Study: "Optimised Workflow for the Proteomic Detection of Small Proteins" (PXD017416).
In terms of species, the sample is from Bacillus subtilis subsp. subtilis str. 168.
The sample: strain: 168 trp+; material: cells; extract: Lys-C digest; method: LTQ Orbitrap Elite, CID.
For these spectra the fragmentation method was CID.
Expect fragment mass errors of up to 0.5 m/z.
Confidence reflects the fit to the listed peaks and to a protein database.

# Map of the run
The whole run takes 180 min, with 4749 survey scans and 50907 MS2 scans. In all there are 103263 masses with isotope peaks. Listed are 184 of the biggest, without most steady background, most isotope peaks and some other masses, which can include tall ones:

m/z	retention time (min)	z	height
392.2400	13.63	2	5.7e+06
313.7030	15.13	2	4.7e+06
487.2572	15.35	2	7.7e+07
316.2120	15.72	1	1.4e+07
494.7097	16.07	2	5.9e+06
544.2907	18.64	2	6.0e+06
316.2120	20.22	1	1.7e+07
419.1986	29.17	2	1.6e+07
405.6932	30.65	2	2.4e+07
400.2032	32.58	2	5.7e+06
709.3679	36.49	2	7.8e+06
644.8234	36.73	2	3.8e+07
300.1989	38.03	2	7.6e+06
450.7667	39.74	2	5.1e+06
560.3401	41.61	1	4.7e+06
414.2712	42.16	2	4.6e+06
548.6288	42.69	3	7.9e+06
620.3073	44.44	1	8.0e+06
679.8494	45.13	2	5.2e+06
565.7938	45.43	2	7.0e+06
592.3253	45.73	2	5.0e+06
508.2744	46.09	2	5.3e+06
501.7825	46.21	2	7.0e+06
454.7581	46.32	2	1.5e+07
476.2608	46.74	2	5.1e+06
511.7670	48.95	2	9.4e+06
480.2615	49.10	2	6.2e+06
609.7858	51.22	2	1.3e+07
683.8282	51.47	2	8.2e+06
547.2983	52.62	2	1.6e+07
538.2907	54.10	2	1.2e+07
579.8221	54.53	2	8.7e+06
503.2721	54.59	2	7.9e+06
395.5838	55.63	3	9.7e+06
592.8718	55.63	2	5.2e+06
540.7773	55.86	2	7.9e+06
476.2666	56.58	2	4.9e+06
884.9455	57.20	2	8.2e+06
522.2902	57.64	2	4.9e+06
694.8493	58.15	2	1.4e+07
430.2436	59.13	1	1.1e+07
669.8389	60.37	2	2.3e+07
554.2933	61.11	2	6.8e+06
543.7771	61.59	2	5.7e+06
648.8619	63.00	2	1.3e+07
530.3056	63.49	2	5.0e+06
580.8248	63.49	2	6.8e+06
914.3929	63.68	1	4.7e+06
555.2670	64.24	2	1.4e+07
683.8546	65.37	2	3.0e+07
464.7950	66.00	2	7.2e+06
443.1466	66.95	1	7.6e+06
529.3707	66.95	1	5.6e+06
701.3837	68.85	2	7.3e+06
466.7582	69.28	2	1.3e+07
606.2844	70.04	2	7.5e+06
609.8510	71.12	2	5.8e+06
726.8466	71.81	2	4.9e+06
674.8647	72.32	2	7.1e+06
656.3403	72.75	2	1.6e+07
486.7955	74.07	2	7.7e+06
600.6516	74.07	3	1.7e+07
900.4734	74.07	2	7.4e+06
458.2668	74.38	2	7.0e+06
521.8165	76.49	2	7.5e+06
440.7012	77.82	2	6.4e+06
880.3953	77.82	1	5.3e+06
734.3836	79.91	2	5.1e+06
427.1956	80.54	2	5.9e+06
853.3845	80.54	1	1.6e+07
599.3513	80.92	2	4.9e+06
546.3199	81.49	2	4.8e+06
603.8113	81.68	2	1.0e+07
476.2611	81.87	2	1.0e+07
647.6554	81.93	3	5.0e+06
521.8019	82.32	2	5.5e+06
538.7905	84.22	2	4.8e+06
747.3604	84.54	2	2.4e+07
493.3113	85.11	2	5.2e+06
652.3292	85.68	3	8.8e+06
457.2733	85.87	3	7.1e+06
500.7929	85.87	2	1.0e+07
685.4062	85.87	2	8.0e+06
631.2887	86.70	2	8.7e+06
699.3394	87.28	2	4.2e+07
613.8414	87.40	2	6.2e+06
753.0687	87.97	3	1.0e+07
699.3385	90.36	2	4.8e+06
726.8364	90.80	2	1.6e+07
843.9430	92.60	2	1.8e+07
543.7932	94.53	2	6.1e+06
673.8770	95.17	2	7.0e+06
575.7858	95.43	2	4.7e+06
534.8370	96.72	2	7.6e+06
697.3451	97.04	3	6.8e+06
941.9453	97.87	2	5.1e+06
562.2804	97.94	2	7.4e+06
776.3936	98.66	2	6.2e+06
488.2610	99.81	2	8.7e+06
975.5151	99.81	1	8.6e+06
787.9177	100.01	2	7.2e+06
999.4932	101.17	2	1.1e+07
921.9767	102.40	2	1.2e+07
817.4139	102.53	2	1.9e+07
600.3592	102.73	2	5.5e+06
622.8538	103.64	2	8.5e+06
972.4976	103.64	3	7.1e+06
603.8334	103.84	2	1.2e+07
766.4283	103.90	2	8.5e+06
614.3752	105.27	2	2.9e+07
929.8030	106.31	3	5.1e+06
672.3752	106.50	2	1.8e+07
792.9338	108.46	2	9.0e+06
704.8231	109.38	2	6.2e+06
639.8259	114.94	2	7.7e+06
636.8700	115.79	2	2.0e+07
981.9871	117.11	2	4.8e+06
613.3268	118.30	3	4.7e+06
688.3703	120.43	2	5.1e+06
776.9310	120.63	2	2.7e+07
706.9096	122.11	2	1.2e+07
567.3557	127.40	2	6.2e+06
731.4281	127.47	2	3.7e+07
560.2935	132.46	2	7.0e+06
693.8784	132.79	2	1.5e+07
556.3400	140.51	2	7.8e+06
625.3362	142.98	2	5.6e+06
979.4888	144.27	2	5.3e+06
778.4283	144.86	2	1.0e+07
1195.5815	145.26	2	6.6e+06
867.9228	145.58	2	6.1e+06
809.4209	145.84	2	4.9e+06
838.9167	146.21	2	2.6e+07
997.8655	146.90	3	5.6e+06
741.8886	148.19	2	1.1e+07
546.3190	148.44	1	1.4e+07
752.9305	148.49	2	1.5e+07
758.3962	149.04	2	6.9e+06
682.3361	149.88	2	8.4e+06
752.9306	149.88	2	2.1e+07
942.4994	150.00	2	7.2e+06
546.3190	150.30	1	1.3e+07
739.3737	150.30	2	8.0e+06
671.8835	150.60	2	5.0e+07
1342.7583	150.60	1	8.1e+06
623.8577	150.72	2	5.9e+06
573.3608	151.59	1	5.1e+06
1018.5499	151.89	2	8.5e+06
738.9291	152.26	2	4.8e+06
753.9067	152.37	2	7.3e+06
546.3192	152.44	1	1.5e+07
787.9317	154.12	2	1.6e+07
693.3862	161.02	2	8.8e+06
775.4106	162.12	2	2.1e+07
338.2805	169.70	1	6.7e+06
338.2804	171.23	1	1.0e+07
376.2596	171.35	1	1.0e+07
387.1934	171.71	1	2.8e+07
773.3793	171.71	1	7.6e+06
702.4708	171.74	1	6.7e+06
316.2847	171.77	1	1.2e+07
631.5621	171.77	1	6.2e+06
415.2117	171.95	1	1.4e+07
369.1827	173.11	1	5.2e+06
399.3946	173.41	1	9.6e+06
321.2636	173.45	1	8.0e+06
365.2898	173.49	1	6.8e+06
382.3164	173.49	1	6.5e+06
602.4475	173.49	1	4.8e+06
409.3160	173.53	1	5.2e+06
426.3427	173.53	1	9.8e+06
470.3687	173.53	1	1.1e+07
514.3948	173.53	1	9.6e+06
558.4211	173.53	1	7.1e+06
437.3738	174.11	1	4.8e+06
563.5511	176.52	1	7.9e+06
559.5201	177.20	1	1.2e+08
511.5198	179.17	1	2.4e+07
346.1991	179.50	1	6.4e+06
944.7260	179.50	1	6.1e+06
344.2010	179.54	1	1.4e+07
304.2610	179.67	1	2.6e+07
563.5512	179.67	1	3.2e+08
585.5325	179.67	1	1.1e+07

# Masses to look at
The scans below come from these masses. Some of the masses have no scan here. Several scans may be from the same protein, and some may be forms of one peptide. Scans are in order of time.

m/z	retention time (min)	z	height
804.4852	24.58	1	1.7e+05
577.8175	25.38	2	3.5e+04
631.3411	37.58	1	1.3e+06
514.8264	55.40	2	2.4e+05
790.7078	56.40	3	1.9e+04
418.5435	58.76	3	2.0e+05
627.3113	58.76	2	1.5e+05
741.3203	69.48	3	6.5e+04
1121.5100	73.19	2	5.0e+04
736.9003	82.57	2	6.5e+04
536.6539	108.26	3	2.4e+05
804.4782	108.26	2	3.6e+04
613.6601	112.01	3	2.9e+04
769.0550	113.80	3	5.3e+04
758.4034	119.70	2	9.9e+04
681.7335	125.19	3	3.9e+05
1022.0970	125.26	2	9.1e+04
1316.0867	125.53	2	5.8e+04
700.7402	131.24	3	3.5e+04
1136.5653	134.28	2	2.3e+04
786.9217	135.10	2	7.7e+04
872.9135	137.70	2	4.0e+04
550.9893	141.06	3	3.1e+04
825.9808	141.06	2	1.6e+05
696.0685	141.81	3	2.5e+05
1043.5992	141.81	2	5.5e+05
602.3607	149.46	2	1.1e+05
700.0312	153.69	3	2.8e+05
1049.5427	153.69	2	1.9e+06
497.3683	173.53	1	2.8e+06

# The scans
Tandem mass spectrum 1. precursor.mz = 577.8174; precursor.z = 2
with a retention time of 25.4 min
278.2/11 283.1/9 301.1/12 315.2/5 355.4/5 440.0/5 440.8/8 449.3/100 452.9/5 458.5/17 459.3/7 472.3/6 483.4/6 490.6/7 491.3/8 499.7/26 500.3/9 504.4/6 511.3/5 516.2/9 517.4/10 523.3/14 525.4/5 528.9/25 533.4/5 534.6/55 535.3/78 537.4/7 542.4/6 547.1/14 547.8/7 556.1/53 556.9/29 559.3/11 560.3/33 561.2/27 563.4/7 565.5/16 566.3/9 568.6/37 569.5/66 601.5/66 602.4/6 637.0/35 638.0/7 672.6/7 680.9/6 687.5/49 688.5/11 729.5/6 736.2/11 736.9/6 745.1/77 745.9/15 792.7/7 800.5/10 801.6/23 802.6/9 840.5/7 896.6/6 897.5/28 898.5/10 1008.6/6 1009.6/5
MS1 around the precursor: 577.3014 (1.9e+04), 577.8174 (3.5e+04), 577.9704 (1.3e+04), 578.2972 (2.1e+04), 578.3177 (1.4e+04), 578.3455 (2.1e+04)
Peak annotations: 315.2 [y3 +PAK] | 729.5 [y7] | 800.5 [y8 +A] | 897.5 [y9 +P] | 449.3 [y9++] | 499.7 [y10++ +T] | 483.4 [b5] | 840.5 [b8 +SRN] | 1008.6 [b10 +PA] | 542.4 [a6] | 568.6 [precursor-H2O++] | 898.5 [y9 13C]
Leading candidate: (+43.01)-LTPAGSRNPAK
Estimated confidence: 0.80

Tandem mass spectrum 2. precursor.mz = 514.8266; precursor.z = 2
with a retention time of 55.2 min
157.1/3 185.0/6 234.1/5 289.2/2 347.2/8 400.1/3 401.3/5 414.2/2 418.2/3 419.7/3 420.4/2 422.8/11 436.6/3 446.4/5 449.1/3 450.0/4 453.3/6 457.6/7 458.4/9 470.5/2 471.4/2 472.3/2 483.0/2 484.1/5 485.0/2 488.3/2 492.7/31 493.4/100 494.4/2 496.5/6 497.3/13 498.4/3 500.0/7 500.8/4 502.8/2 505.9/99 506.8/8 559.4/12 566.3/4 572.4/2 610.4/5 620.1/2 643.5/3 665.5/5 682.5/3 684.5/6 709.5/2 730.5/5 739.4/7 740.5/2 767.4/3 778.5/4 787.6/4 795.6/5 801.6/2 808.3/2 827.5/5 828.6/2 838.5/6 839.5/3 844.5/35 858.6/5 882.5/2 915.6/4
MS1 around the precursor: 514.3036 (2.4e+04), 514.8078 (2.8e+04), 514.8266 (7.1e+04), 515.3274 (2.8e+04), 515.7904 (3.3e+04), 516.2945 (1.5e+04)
Peak annotations: 234.1 [y2 +SK] | 347.2 [y3 +L] | 446.4 [y4 +V] | 559.4 [y5 +L] | 730.5 [y6 +K(+43.01)] | 787.6 [y7 +G] | 844.5 [y8 +G] | 422.8 [y8++] | 915.6 [y9 +A] | 458.4 [y9++] | 682.5 [b7] | 795.6 [b8 +L] | 882.5 [b9 +S] | 827.5 [y8-NH3] | 453.3 [b5-NH3] | 566.3 [b6-NH3] | 665.5 [b7-NH3] | 778.5 [b8-NH3] | 157.1 [a2] | 505.9 [precursor-H2O++] | 828.6 [y8-NH3 13C]
Leading candidate: LAGGK(+43.01)LVLSK
Estimated confidence: 0.90

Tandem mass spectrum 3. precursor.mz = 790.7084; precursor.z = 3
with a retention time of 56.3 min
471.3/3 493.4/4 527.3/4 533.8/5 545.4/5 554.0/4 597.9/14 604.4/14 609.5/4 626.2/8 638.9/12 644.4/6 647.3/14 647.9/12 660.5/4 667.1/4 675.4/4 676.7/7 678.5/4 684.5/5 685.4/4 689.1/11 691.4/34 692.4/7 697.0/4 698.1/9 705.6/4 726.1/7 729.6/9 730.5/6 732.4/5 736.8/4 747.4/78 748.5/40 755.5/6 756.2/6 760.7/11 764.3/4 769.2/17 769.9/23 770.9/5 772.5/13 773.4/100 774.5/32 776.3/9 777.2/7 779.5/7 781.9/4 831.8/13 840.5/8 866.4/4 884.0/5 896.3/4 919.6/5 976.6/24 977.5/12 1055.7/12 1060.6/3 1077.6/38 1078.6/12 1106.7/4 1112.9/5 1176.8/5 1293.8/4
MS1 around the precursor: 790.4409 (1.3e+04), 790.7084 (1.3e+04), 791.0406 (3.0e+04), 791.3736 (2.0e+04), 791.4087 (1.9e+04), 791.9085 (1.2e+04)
Peak annotations: 604.4 [y5] | 691.4 [y6 +S] | 919.6 [y8 +EV] | 976.6 [y9 +G] | 1077.6 [y10 +T] | 597.9 [b9++] | 1293.8 [b10 +V] | 647.3 [b10++] | 698.1 [b11++ +T] | 884.0 [b15++] | 471.3 [y4-H2O] | 772.5 [y7-H2O] | 773.4 [y7-NH3] | 689.1 [b11-H2O++] | 692.4 [y6 13C] | 774.5 [y7-NH3 13C] | 977.5 [y9 13C] | 1078.6 [y10 13C]
Leading candidate: (+43.01)-KYKPNMTC(+57.02)QVTGEVSDDNLK
Estimated confidence: 0.40
Other possibilities: K(+43.01)YKPNMTC(+57.02)QVTGEVSDDNLK (prob. 0.30); KYK(+43.01)PNMTC(+57.02)QVTGEVSDDNLK (prob. 0.10)

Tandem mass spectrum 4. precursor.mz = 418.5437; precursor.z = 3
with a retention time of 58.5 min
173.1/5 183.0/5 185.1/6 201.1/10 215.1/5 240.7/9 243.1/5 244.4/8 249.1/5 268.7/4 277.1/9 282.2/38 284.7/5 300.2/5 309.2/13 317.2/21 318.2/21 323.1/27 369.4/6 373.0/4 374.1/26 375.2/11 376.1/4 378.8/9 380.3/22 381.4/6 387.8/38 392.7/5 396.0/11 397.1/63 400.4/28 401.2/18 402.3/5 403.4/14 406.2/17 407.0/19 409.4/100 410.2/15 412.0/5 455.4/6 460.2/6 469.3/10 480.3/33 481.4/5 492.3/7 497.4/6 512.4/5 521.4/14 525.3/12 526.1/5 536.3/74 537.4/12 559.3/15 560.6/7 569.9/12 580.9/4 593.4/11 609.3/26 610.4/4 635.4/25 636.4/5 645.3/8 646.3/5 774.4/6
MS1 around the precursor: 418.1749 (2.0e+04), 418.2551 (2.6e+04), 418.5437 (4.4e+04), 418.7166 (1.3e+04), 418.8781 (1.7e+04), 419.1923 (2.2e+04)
Peak annotations: 317.2 [y3 +GLK] | 480.3 [y4 +Y] | 240.7 [y4++] | 609.3 [y5 +E] | 521.4 [y8++ +RFE] | 569.9 [y9++ +P] | 645.3 [b5] | 323.1 [b5++] | 774.4 [b6 +E] | 387.8 [b6++] | 469.3 [b7++ +Y] | 300.2 [y3-NH3] | 378.8 [b6-H2O++] | 481.4 [y4 13C] | 610.4 [y5 13C]
Leading candidate: DPRFEEYGLK
Estimated confidence: 0.99

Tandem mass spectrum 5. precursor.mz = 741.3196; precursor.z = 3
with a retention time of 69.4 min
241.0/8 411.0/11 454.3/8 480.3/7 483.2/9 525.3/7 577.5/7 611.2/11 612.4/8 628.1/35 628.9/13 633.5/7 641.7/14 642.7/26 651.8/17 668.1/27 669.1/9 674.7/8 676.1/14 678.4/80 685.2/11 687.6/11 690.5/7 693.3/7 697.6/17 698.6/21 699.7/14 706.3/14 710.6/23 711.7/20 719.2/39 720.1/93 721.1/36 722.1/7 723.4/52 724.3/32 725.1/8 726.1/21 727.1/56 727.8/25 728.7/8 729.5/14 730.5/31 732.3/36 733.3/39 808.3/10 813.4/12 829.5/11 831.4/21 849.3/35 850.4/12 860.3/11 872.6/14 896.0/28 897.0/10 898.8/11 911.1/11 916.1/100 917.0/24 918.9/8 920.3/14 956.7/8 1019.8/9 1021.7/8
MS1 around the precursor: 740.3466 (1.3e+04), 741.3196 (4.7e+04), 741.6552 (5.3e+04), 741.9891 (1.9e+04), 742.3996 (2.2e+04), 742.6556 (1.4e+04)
Peak annotations: nothing assigned
Leading candidate: unassigned

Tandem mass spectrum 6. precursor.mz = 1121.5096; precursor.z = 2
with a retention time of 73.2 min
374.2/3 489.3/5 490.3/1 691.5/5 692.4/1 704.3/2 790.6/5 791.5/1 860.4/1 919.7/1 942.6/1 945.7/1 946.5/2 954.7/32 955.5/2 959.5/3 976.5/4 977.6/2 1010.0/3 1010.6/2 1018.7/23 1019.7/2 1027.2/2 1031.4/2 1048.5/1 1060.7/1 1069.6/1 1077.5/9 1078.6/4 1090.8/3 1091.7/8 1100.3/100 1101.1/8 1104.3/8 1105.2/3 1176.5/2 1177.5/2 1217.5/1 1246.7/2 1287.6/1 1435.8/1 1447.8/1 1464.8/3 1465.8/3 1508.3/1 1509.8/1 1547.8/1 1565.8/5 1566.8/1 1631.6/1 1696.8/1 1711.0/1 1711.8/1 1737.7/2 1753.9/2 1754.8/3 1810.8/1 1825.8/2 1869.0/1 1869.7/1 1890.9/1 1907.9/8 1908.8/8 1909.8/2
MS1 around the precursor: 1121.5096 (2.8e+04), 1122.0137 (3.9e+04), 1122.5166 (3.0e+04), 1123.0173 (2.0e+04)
Peak annotations: 374.2 [y3 +NLK] | 489.3 [y4 +D] | 691.5 [y6 +SD] | 790.6 [y7 +V] | 976.5 [y9 +GE] | 1077.5 [y10 +T] | 1176.5 [y11 +V] | 1464.8 [y13 +C(+57.02)Q] | 1565.8 [y14 +T] | 1907.9 [y17 +PNM] | 954.7 [y17++] | 1018.7 [y18++ +K] | 1753.9 [b15] | 959.5 [y9-NH3] | 490.3 [y4 13C] | 692.4 [y6 13C] | 791.5 [y7 13C] | 977.6 [y9 13C] | 1078.6 [y10 13C] | 1177.5 [y11 13C] | 1465.8 [y13 13C] | 1566.8 [y14 13C] | 1754.8 [b15 13C] | 1908.8 [y17 13C]
Leading candidate: (+43.01)-YKPNMTC(+57.02)QVTGEVSDDNLK
Estimated confidence: 0.90

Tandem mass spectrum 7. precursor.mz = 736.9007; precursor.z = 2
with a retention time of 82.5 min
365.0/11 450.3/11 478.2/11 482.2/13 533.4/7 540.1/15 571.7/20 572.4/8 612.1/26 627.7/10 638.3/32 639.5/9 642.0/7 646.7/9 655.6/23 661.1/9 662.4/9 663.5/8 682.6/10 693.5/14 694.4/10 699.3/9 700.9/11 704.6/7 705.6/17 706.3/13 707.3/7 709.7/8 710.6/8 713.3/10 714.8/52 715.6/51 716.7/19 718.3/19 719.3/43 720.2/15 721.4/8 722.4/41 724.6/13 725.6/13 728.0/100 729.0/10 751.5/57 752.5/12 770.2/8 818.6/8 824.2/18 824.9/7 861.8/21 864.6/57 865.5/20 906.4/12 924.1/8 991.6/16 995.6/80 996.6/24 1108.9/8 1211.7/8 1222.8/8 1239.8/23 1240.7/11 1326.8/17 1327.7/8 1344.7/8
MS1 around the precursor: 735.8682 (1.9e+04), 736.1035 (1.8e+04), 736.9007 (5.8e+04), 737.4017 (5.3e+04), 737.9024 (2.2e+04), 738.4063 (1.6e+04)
Peak annotations: 482.2 [y4] | 638.3 [y5 +R] | 751.5 [y6 +L] | 864.6 [y7 +I] | 995.6 [y8 +M] | 1108.9 [y9 +L] | 612.1 [y10++ +N] | 655.6 [y11++ +S] | 478.2 [b4] | 722.4 [b6 +MI] | 991.6 [b8 +LR] | 1239.8 [b10 +TF] | 1326.8 [b11 +S] | 704.6 [b6-H2O] | 818.6 [b7-NH3] | 450.3 [a4] | 728.0 [precursor-H2O++] | 639.5 [y5 13C] | 752.5 [y6 13C] | 865.5 [y7 13C] | 996.6 [y8 13C] | 1240.7 [b10 13C] | 1327.7 [b11 13C]
Leading candidate: YSNLMILRTFSK
Estimated confidence: 0.99

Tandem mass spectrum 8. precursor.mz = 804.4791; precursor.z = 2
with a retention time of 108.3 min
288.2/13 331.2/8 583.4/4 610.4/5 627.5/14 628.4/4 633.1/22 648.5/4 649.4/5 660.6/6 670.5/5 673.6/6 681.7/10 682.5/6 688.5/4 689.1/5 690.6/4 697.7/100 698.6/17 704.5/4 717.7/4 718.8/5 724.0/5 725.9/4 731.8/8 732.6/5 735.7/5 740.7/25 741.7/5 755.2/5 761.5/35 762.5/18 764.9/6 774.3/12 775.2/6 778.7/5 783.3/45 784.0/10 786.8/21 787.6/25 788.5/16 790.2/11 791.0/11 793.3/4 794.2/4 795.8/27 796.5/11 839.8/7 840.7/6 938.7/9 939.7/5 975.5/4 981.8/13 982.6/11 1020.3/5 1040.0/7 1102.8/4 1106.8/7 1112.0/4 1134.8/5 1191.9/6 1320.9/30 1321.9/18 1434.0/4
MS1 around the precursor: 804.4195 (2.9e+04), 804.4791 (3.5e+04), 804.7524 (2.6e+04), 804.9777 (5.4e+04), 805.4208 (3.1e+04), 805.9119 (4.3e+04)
Peak annotations: 288.2 [y2 +LR] | 627.5 [y5 +PIE] | 740.7 [y6 +I] | 839.8 [y7 +V] | 938.7 [y8 +V] | 633.1 [y11++ +LGR] | 697.7 [y12++ +E] | 755.2 [y13++ +D] | 670.5 [b6] | 981.8 [b9 +VVI] | 1191.9 [b11 +PI] | 1320.9 [b12 +E] | 1434.0 [b13 +L] | 610.4 [y5-NH3] | 1134.8 [y10-NH3] | 795.8 [precursor-H2O++] | 628.4 [y5 13C] | 741.7 [y6 13C] | 939.7 [y8 13C] | 1321.9 [b12 13C]
Leading candidate: VDELGRVVIPIELR
Estimated confidence: 0.99

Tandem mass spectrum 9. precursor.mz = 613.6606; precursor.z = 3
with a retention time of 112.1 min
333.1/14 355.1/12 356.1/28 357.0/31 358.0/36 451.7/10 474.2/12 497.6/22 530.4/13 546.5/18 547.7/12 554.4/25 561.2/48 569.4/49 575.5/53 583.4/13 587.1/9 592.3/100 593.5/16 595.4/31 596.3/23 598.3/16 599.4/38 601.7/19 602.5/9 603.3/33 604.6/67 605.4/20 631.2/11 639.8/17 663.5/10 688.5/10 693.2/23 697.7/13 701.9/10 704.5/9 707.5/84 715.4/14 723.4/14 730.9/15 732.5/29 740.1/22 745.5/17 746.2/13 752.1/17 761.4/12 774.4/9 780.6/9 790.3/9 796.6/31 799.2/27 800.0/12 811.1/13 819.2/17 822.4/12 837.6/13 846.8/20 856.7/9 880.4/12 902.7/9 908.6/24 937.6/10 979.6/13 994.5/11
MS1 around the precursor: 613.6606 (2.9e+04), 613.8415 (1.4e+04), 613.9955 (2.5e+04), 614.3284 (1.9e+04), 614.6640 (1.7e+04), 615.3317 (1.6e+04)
Peak annotations: 474.2 [y4] | 561.2 [y5 +S] | 732.5 [y6 +K(+43.01)] | 902.7 [y8 +GL] | 451.7 [y8++] | 575.5 [y14+++] | 774.4 [b6] | 994.5 [b8 +YG] | 554.4 [b9++ +L] | 639.8 [b10++ +K(+43.01)] | 740.1 [b12++ +SL] | 796.6 [b13++ +L] | 846.8 [b14++ +T]
Leading candidate: DPRFEEYGLK(+43.01)SLLTK
Estimated confidence: 0.90

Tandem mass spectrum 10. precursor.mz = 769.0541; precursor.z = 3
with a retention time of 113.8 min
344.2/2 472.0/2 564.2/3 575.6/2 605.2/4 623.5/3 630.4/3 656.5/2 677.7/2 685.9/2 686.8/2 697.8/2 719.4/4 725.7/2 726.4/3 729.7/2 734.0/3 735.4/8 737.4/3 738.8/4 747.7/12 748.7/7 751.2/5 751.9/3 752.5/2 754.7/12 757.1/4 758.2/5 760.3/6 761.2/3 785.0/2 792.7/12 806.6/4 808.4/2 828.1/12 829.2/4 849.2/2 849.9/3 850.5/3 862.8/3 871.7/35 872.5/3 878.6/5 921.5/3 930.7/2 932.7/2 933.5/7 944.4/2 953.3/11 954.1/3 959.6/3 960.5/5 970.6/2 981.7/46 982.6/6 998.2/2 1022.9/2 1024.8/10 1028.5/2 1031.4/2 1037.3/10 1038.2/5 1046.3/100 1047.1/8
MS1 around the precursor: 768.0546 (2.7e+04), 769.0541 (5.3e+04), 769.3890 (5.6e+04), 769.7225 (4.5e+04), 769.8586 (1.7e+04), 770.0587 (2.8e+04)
Peak annotations: 792.7 [y13++] | 828.1 [y14++ +A] | 871.7 [y15++ +S] | 953.3 [y16++ +Y] | 981.7 [y17++ +G] | 1046.3 [y18++ +E] | 344.2 [b3 +TLE] | 564.2 [b5 +GY] | 735.4 [y12++ or y19+++]
Leading candidate: TLEGYSADDLVTVLKNHC(+57.02)VK(+43.01)
Estimated confidence: 0.20
Other possibilities: TLEGYSADDLVTVLK(+43.01)NHC(+57.02)VK (prob. 0.15)

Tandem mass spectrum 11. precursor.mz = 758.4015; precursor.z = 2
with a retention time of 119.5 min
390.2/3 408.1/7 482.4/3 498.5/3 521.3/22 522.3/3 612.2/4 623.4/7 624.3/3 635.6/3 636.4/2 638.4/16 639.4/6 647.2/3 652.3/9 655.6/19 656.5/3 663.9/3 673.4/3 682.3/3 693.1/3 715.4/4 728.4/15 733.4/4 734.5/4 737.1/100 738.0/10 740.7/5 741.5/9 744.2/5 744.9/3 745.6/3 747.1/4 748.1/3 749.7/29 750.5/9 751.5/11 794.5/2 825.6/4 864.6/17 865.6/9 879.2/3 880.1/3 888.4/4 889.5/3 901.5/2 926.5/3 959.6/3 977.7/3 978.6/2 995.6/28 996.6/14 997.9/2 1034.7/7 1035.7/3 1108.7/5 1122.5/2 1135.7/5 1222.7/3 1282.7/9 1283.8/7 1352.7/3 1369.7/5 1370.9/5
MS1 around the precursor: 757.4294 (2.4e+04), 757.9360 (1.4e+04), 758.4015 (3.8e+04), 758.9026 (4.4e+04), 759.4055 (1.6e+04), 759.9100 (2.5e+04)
Relative to scan 7, this peptide measures about 43.00 Da heavier. Recurring here: scan 7's y4, y5, y6, y7, y8, y9 and y11++. Shifted by that mass: scan 7's b4 to 521.3, b8 to 1034.7, b10 to 1282.7, b11 to 1369.7.
Peak annotations: 482.4 [y4] | 638.4 [y5 +R] | 751.5 [y6 +L] | 864.6 [y7 +I] | 995.6 [y8 +M] | 1108.7 [y9 +L] | 1222.7 [y10 +N] | 655.6 [y11++ +S] | 408.1 [b3 +(+43.01)-YSN] | 521.3 [b4 +L] | 652.3 [b5 +M] | 1034.7 [b8 +ILR] | 1135.7 [b9 +T] | 1282.7 [b10 +F] | 1369.7 [b11 +S] | 733.4 [y6-H2O] | 734.5 [y6-NH3] | 390.2 [b3-H2O] | 1352.7 [b11-NH3] | 749.7 [precursor-H2O++] | 522.3 [b4 13C] | 639.4 [y5 13C] | 865.6 [y7 13C] | 996.6 [y8 13C] | 1035.7 [b8 13C] | 1283.8 [b10 13C] | 1370.9 [b11 13C]
Leading candidate: (+43.01)-YSNLMILRTFSK
Estimated confidence: 0.90

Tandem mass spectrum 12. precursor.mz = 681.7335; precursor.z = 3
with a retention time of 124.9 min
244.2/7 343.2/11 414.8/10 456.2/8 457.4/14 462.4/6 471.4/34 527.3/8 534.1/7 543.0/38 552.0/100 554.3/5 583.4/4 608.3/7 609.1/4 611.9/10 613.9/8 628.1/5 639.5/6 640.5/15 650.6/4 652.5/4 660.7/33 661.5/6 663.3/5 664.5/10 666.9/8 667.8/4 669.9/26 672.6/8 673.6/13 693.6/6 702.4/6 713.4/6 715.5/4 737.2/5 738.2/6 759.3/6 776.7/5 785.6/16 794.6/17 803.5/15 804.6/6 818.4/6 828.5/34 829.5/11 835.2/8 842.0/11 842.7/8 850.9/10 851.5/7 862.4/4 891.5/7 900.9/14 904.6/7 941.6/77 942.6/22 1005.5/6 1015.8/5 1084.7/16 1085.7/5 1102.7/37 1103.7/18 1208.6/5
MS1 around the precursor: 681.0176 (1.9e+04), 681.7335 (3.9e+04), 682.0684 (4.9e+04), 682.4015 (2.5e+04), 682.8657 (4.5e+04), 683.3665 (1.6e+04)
Peak annotations: 244.2 [y2 +PK] | 343.2 [y3 +V] | 456.2 [y4 +I] | 527.3 [y5 +A] | 640.5 [y6 +I] | 803.5 [y7 +Y] | 904.6 [y8 +T] | 1005.5 [y9 +T] | 1102.7 [y10 +P] | 552.0 [y10++] | 608.3 [y11++ +L] | 715.5 [b7] | 828.5 [b8 +L] | 414.8 [b8++] | 941.6 [b9 +L] | 471.4 [b9++] | 702.4 [b13++] | 794.6 [b15++ +IA] | 850.9 [b16++ +I] | 900.9 [b17++ +V] | 543.0 [y10-H2O++] | 611.9 [b12-H2O++] | 842.0 [b16-H2O++] | 891.5 [b17-H2O++] | 785.6 [b15-H2O++ or y7-H2O] | 804.6 [y7 13C] | 829.5 [b8 13C] | 942.6 [b9 13C] | 1103.7 [y10 13C]
Leading candidate: DIGRSVSLLPTTYIAIVPK
Estimated confidence: 0.99

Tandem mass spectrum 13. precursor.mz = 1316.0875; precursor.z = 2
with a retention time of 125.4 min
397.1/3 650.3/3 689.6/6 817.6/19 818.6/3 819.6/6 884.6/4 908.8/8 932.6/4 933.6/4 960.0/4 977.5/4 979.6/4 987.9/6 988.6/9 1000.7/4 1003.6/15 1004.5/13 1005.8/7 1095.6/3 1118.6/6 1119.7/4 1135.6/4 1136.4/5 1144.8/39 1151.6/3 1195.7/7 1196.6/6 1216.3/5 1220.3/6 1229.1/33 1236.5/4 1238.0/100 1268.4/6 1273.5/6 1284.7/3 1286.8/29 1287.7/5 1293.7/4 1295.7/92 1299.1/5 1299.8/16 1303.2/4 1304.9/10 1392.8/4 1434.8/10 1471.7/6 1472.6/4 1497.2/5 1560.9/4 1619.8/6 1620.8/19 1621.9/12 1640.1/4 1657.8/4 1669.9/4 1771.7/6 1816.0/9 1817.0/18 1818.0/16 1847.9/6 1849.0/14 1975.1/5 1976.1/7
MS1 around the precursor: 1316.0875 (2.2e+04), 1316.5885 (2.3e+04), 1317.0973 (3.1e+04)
Peak annotations: 689.6 [y6] | 817.6 [y7 +K] | 932.6 [y8 +D] | 1003.6 [y9 +A] | 1118.6 [y10 +D] | 1304.9 [y11 +W] | 1619.8 [y13 +WE] | 1816.0 [y15 +PV] | 908.8 [y15++] | 1095.6 [y19++] | 1286.8 [y11-H2O] | 1299.8 [a11] | 818.6 [y7 13C] | 1119.7 [y10 13C]
Leading candidate: (+43.01)-DWPSEGTPVWEWDADKGEENIK
Estimated confidence: 0.35

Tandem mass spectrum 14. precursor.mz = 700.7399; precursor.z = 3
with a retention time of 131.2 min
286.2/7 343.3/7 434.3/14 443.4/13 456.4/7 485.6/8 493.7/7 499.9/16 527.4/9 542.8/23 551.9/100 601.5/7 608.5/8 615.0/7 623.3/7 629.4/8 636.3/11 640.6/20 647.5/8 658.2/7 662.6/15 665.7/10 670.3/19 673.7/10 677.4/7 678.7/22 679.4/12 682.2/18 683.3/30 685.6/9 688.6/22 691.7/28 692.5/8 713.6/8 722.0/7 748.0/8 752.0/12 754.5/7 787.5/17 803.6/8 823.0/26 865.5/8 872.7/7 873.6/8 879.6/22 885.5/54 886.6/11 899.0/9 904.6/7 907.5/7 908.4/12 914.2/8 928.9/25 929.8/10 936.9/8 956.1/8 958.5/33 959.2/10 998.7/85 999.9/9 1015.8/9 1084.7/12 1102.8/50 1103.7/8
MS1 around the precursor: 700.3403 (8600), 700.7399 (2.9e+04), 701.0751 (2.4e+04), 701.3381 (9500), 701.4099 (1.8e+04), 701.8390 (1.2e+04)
Peak annotations: 456.4 [y4] | 527.4 [y5 +A] | 640.6 [y6 +I] | 803.6 [y7 +Y] | 904.6 [y8 +T] | 1102.8 [y10 +PT] | 551.9 [y10++] | 608.5 [y11++ +L] | 908.4 [y17++] | 286.2 [b2 +(+57.02)-DI] | 685.6 [b6] | 885.5 [b8 +SL] | 443.4 [b8++] | 998.7 [b9 +L] | 499.9 [b9++] | 787.5 [b14++] | 823.0 [b15++ +A] | 754.5 [b7-H2O] | 722.0 [b13-H2O++] | 879.6 [b16++ or y16++] | 886.6 [b8 13C] | 999.9 [b9 13C] | 1103.7 [y10 13C]
Leading candidate: (+57.02)-DIGRSVSLLPTTYIAIVPK
Estimated confidence: 0.45
Other possibilities: D(+57.02)IGRSVSLLPTTYIAIVPK (prob. 0.05)

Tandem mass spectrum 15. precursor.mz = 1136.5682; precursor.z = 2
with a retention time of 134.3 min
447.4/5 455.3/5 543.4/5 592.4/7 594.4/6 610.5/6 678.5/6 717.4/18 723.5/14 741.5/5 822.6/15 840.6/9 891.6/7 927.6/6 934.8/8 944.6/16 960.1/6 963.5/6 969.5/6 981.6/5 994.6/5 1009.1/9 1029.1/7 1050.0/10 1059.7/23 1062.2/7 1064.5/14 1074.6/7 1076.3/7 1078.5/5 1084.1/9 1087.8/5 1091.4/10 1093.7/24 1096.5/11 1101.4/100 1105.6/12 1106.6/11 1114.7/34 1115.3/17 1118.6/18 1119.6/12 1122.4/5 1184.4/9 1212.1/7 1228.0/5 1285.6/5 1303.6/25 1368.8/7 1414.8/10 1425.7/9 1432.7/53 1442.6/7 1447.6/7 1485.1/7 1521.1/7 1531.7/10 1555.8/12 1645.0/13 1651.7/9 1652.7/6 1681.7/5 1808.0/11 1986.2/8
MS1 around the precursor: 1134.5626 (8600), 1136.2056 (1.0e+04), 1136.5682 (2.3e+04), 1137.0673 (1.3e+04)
Peak annotations: 717.4 [y6] | 944.6 [y8 +NL] | 1059.7 [y9 +D] | 1303.6 [y11 +DE] | 1432.7 [y12 +E] | 1531.7 [y13 +V] | 1645.0 [y14 +L] | 1808.0 [y15 +Y] | 741.5 [b6] | 840.6 [b7 +V] | 969.5 [b8 +E] | 1442.6 [b12] | 1555.8 [b13 +L] | 927.6 [y8-NH3] | 1084.1 [y18-H2O++] | 447.4 [b4-H2O] | 610.5 [b5-H2O] | 723.5 [b6-H2O] | 822.6 [b7-H2O] | 1425.7 [b12-NH3] | 1651.7 [b14-H2O] | 1414.8 [y12-H2O or a12]
Leading candidate: SYTIYLVEDEDNLNELLTK
Estimated confidence: 0.99

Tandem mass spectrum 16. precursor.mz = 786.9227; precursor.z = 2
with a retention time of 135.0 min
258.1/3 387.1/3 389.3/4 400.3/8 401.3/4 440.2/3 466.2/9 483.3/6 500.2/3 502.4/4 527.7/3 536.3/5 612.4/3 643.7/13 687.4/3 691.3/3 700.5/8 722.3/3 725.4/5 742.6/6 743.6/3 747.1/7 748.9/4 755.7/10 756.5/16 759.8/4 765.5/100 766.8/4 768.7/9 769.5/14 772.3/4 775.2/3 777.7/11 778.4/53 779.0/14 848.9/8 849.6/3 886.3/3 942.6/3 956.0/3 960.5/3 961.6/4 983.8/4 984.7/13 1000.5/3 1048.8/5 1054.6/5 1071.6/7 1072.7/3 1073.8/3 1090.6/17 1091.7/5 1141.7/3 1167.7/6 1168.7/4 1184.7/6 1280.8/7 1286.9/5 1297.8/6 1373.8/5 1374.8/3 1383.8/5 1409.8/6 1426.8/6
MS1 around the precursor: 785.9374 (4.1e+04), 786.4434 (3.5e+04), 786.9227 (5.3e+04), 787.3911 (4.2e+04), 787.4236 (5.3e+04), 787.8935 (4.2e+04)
Peak annotations: 389.3 [y3 +LEK] | 502.4 [y4 +L] | 961.6 [y8] | 1090.6 [y9 +E] | 1373.8 [y12 +PAD] | 687.4 [y12++] | 483.3 [b4] | 612.4 [b5 +E] | 725.4 [b6 +L] | 1000.5 [b8 +FQ] | 1071.6 [b9 +A] | 1184.7 [b10 +L] | 1297.8 [b11 +L] | 1426.8 [b12 +E] | 258.1 [y2-H2O] | 466.2 [b4-NH3] | 1054.6 [b9-NH3] | 1167.7 [b10-NH3] | 1280.8 [b11-NH3] | 1409.8 [b12-NH3] | 778.4 [precursor-H2O++] | 1091.7 [y9 13C] | 1168.7 [b10-NH3 13C] | 1374.8 [y12 13C]
Leading candidate: (+43.01)-RPADELFQALLEK
Estimated confidence: 0.85

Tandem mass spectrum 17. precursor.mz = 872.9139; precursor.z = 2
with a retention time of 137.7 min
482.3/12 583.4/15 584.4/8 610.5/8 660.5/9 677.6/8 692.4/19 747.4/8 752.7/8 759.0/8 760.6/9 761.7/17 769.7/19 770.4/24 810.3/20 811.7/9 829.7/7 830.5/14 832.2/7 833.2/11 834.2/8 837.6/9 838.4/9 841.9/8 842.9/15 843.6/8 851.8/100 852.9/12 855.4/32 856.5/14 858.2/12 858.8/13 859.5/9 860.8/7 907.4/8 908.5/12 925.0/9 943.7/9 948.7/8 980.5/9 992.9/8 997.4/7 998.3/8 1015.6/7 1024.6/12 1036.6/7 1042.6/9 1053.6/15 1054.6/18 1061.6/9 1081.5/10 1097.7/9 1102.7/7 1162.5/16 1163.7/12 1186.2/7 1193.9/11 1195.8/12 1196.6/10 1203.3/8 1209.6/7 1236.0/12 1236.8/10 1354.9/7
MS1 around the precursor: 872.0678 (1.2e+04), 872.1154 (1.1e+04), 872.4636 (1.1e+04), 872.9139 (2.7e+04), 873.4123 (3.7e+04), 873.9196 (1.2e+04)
Peak annotations: 482.3 [y4] | 583.4 [y5 +T] | 810.3 [y7 +NI] | 1053.6 [y9 +GW] | 692.4 [b5] | 1162.5 [b9] | 1036.6 [y9-NH3] | 1163.7 [b9 13C]
Leading candidate: (+43.01)-YLENEGWNITSFTK
Estimated confidence: 0.40

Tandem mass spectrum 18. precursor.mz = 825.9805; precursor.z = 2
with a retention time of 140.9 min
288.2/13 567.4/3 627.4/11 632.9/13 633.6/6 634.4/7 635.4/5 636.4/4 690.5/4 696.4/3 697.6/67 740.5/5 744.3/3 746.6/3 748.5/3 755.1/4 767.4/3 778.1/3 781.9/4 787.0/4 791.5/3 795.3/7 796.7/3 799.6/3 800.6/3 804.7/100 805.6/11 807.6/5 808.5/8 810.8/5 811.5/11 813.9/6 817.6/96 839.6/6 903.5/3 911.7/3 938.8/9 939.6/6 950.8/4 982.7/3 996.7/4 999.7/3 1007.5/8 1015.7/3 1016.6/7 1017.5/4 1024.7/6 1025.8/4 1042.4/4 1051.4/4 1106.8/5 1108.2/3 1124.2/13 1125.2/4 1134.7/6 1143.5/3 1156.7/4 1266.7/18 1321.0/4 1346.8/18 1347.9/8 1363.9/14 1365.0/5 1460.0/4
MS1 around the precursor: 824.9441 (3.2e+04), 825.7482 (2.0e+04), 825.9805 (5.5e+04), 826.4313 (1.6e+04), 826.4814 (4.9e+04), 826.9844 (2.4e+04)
Against scan 8, the neutral mass is about 43.00 Da heavier. Recurring here: scan 8's y2, y5, y6, y7, y8, y11++, y12++ and y13++. Shifted by that mass: scan 8's b9 to 1024.7, b12 to 1363.9.
Peak annotations: 288.2 [y2 +LR] | 627.4 [y5 +PIE] | 740.5 [y6 +I] | 839.6 [y7 +V] | 938.8 [y8 +V] | 632.9 [y11++ +LGR] | 697.6 [y12++ +E] | 755.1 [y13++ +D] | 911.7 [b8] | 1024.7 [b9 +I] | 1363.9 [b12 +PIE] | 1134.7 [y10-NH3] | 696.4 [b6-NH3] | 795.3 [b7-NH3] | 1007.5 [b9-NH3] | 1346.8 [b12-NH3] | 1460.0 [b13-NH3] | 939.6 [y8 13C] | 1025.8 [b9 13C] | 1347.9 [b12-NH3 13C] | 1365.0 [b12 13C]
Leading candidate: (+43.01)-VDELGRVVIPIELR
Estimated confidence: 0.90

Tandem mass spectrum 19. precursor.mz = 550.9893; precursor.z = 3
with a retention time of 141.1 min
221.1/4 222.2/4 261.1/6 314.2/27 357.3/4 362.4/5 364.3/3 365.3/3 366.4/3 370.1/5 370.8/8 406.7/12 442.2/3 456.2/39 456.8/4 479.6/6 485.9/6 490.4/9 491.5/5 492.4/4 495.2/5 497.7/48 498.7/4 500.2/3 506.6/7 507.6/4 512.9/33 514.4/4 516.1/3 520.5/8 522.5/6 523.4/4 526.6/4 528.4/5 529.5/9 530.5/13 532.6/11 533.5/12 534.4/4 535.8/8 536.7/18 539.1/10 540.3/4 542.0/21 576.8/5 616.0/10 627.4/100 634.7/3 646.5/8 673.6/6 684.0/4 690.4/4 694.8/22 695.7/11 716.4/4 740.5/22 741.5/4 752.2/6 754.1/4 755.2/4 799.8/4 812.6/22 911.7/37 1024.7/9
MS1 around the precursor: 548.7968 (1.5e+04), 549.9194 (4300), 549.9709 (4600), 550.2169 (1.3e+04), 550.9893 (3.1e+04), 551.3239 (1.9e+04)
The same neutral mass as scan 18, at another charge and at about the same time. The peaks in common include that scan's b8, b9, y5, y6 and y13++.
Peak annotations: 530.5 [y4] | 627.4 [y5 +P] | 314.2 [y5++] | 740.5 [y6 +I] | 370.8 [y6++] | 755.2 [y13++] | 357.3 [b6++] | 812.6 [b7 +V] | 406.7 [b7++] | 911.7 [b8 +V] | 456.2 [b8++] | 1024.7 [b9 +I] | 512.9 [b9++] | 539.1 [y9-H2O++] | 529.5 [a5] | 741.5 [y6 13C]
Leading candidate: (+43.01)-VDELGRVVIPIELR
Estimated confidence: 0.85

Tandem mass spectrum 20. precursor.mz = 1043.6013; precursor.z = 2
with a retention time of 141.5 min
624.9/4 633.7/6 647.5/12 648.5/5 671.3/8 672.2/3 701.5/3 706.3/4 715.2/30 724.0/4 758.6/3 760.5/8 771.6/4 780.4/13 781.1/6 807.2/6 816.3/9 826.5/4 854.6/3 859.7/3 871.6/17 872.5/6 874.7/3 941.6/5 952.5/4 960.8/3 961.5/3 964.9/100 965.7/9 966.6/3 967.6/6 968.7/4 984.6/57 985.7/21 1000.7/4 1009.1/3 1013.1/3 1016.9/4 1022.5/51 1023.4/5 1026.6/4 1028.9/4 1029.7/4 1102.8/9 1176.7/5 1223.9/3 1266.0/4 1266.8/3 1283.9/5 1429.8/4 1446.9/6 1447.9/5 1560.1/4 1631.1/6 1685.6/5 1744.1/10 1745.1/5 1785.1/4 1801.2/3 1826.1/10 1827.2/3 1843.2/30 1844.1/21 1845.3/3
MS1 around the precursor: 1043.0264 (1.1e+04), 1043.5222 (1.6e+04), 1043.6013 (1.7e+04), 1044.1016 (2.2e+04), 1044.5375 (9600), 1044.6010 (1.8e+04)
Peak annotations: 1102.8 [y10] | 964.9 [y18++] | 671.3 [b6] | 871.6 [b8 +SL] | 984.6 [b9 +L] | 1283.9 [b12 +PTT] | 1446.9 [b13 +Y] | 1560.1 [b14 +I] | 1631.1 [b15 +A] | 816.3 [b15++] | 1744.1 [b16 +I] | 1843.2 [b17 +V] | 854.6 [b8-NH3] | 967.6 [b9-NH3] | 1429.8 [b13-NH3] | 715.2 [b13-H2O++] | 1826.1 [b17-NH3] | 672.2 [b6 13C] | 872.5 [b8 13C] | 968.7 [b9-NH3 13C] | 985.7 [b9 13C] | 1447.9 [b13 13C] | 1745.1 [b16 13C] | 1827.2 [b17-NH3 13C] | 1844.1 [b17 13C]
Leading candidate: (+43.01)-DIGRSVSLLPTTYIAIVPK
Estimated confidence: 0.40

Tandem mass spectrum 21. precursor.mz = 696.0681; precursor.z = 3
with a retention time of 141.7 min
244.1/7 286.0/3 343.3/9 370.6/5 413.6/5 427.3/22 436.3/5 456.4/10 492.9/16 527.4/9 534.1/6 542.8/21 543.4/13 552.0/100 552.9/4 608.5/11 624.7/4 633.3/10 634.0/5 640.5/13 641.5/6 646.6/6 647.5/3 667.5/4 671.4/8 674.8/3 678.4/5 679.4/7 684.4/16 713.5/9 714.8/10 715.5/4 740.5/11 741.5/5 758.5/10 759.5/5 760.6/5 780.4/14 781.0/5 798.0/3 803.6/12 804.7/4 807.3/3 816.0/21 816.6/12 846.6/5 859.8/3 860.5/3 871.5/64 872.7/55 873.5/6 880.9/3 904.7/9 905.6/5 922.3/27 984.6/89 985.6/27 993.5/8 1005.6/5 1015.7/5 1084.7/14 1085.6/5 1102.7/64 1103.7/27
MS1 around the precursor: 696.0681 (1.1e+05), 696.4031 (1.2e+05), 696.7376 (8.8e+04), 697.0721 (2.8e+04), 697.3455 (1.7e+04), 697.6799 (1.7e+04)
Peak annotations: nothing assigned
Leading candidate: no confident match

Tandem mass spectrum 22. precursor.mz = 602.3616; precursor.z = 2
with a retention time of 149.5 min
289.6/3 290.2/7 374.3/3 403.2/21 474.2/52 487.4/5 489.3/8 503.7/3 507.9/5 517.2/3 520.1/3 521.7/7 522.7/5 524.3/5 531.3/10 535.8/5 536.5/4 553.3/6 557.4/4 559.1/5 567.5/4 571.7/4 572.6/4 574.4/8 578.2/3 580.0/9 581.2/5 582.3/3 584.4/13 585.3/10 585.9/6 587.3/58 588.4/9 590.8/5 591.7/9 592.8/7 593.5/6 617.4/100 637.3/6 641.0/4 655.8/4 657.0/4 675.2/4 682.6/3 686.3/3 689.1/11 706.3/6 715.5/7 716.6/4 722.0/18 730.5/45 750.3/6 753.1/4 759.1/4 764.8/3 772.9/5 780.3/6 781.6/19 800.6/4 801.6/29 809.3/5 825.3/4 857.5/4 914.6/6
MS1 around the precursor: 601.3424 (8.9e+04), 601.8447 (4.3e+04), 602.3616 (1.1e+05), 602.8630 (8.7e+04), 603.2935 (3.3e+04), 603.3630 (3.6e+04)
Peak annotations: 617.4 [y5] | 730.5 [y6 +L] | 801.6 [y7 +A] | 914.6 [y8 +I] | 531.3 [y9++ +F] | 290.2 [b2 +(+43.01)-VF] | 403.2 [b3 +I] | 474.2 [b4 +A] | 587.3 [b5 +L] | 781.6 [b7 +PP] | 588.4 [b5 13C]
Leading candidate: (+43.01)-VFIALPPLYK
Estimated confidence: 0.90

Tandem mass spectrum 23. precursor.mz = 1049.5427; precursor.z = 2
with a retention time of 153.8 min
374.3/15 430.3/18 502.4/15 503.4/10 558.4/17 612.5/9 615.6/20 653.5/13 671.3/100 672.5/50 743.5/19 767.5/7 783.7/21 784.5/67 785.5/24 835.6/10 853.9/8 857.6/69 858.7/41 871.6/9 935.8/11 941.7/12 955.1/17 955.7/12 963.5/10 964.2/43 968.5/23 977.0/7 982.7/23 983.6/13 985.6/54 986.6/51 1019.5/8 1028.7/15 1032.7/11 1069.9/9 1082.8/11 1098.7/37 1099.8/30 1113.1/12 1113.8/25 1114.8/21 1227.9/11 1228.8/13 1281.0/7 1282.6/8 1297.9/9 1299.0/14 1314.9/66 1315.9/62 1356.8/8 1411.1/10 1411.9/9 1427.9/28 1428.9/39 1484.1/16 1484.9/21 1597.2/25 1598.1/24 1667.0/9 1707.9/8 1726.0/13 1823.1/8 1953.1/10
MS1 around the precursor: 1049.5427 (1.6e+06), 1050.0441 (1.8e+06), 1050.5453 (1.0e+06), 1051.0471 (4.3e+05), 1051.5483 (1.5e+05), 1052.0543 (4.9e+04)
Peak annotations: 374.3 [y3 +NLK] | 502.4 [y4 +Q] | 615.6 [y5 +L] | 743.5 [y6 +Q] | 857.6 [y7 +N] | 985.6 [y8 +Q] | 1098.7 [y9 +I] | 1227.9 [y10 +E] | 1314.9 [y11 +S] | 1427.9 [y12 +I] | 963.5 [y17++] | 430.3 [b4] | 558.4 [b5 +Q] | 671.3 [b6 +I] | 784.5 [b7 +I] | 871.6 [b8 +S] | 1113.8 [b10 +EI] | 653.5 [b6-H2O] | 767.5 [b7-NH3] | 1707.9 [b15-NH3] | 672.5 [b6 13C] | 785.5 [b7 13C] | 858.7 [y7 13C] | 1099.8 [y9 13C] | 1114.8 [b10 13C] | 1315.9 [y11 13C]
Leading candidate: (+43.01)-EGAEQIISEIQNQLQNLK
Estimated confidence: 0.90

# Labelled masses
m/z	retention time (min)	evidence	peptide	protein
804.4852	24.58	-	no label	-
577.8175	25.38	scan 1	(+43.01)-LTPAGSRNPAK (uncertain)	parE, if the peptide is right
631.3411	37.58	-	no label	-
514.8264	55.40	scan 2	LAGGK(+43.01)LVLSK	abrB
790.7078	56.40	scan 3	(+43.01)-KYKPNMTC(+57.02)QVTGEVSDDNLK (only a guess)	abrB, if the peptide is right
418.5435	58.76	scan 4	DPRFEEYGLK	lutC
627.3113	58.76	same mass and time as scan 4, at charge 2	DPRFEEYGLK	lutC
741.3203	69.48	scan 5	no label	-
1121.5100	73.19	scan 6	(+43.01)-YKPNMTC(+57.02)QVTGEVSDDNLK	abrB
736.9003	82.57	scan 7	YSNLMILRTFSK	hisC
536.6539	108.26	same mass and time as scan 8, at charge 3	VDELGRVVIPIELR	abrB
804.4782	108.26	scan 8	VDELGRVVIPIELR	abrB
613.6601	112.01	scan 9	DPRFEEYGLK(+43.01)SLLTK	lutC
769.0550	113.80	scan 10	TLEGYSADDLVTVLKNHC(+57.02)VK(+43.01) (only a guess)	lutC, if the peptide is right
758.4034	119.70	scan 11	(+43.01)-YSNLMILRTFSK	hisC
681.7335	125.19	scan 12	DIGRSVSLLPTTYIAIVPK	lutC
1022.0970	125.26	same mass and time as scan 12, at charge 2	DIGRSVSLLPTTYIAIVPK	lutC
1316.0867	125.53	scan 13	(+43.01)-DWPSEGTPVWEWDADKGEENIK (only a guess)	lutC, if the peptide is right
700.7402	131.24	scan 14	(+57.02)-DIGRSVSLLPTTYIAIVPK (only a guess)	lutC, if the peptide is right
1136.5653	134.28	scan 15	SYTIYLVEDEDNLNELLTK	cssR
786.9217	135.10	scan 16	(+43.01)-RPADELFQALLEK	hisC
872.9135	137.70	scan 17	(+43.01)-YLENEGWNITSFTK (only a guess)	cssR, if the peptide is right
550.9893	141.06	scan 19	(+43.01)-VDELGRVVIPIELR	abrB
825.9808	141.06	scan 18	(+43.01)-VDELGRVVIPIELR	abrB
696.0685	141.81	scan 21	no label	-
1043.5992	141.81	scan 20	(+43.01)-DIGRSVSLLPTTYIAIVPK (only a guess)	lutC, if the peptide is right
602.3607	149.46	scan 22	(+43.01)-VFIALPPLYK	parE
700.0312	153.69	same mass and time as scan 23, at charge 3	(+43.01)-EGAEQIISEIQNQLQNLK	abrB
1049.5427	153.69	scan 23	(+43.01)-EGAEQIISEIQNQLQNLK	abrB
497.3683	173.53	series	probably a PEG-type polymer or detergent, in a series 44.026 Da apart in neutral mass	-

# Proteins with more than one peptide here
- Scans 2, 6, 8, 18, 19 and 23: 4 peptides of Transition state regulatory protein AbrB (abrB, P08874). These scans cover residues 12-25 and 50-96 of its 96 residues. Scan 3 may belong here too.
- Scans 4, 9 and 12: 3 peptides of Lactate utilization protein C (lutC, O32259). These scans cover residues 95-109 and 160-178 of its 240 residues. Scans 10, 13, 14 and 20 may belong here too.
- Scans 7, 11 and 16: 2 peptides of Histidinol-phosphate aminotransferase (hisC, P17731). These scans cover residues 212-223 and 311-323 of its 360 residues.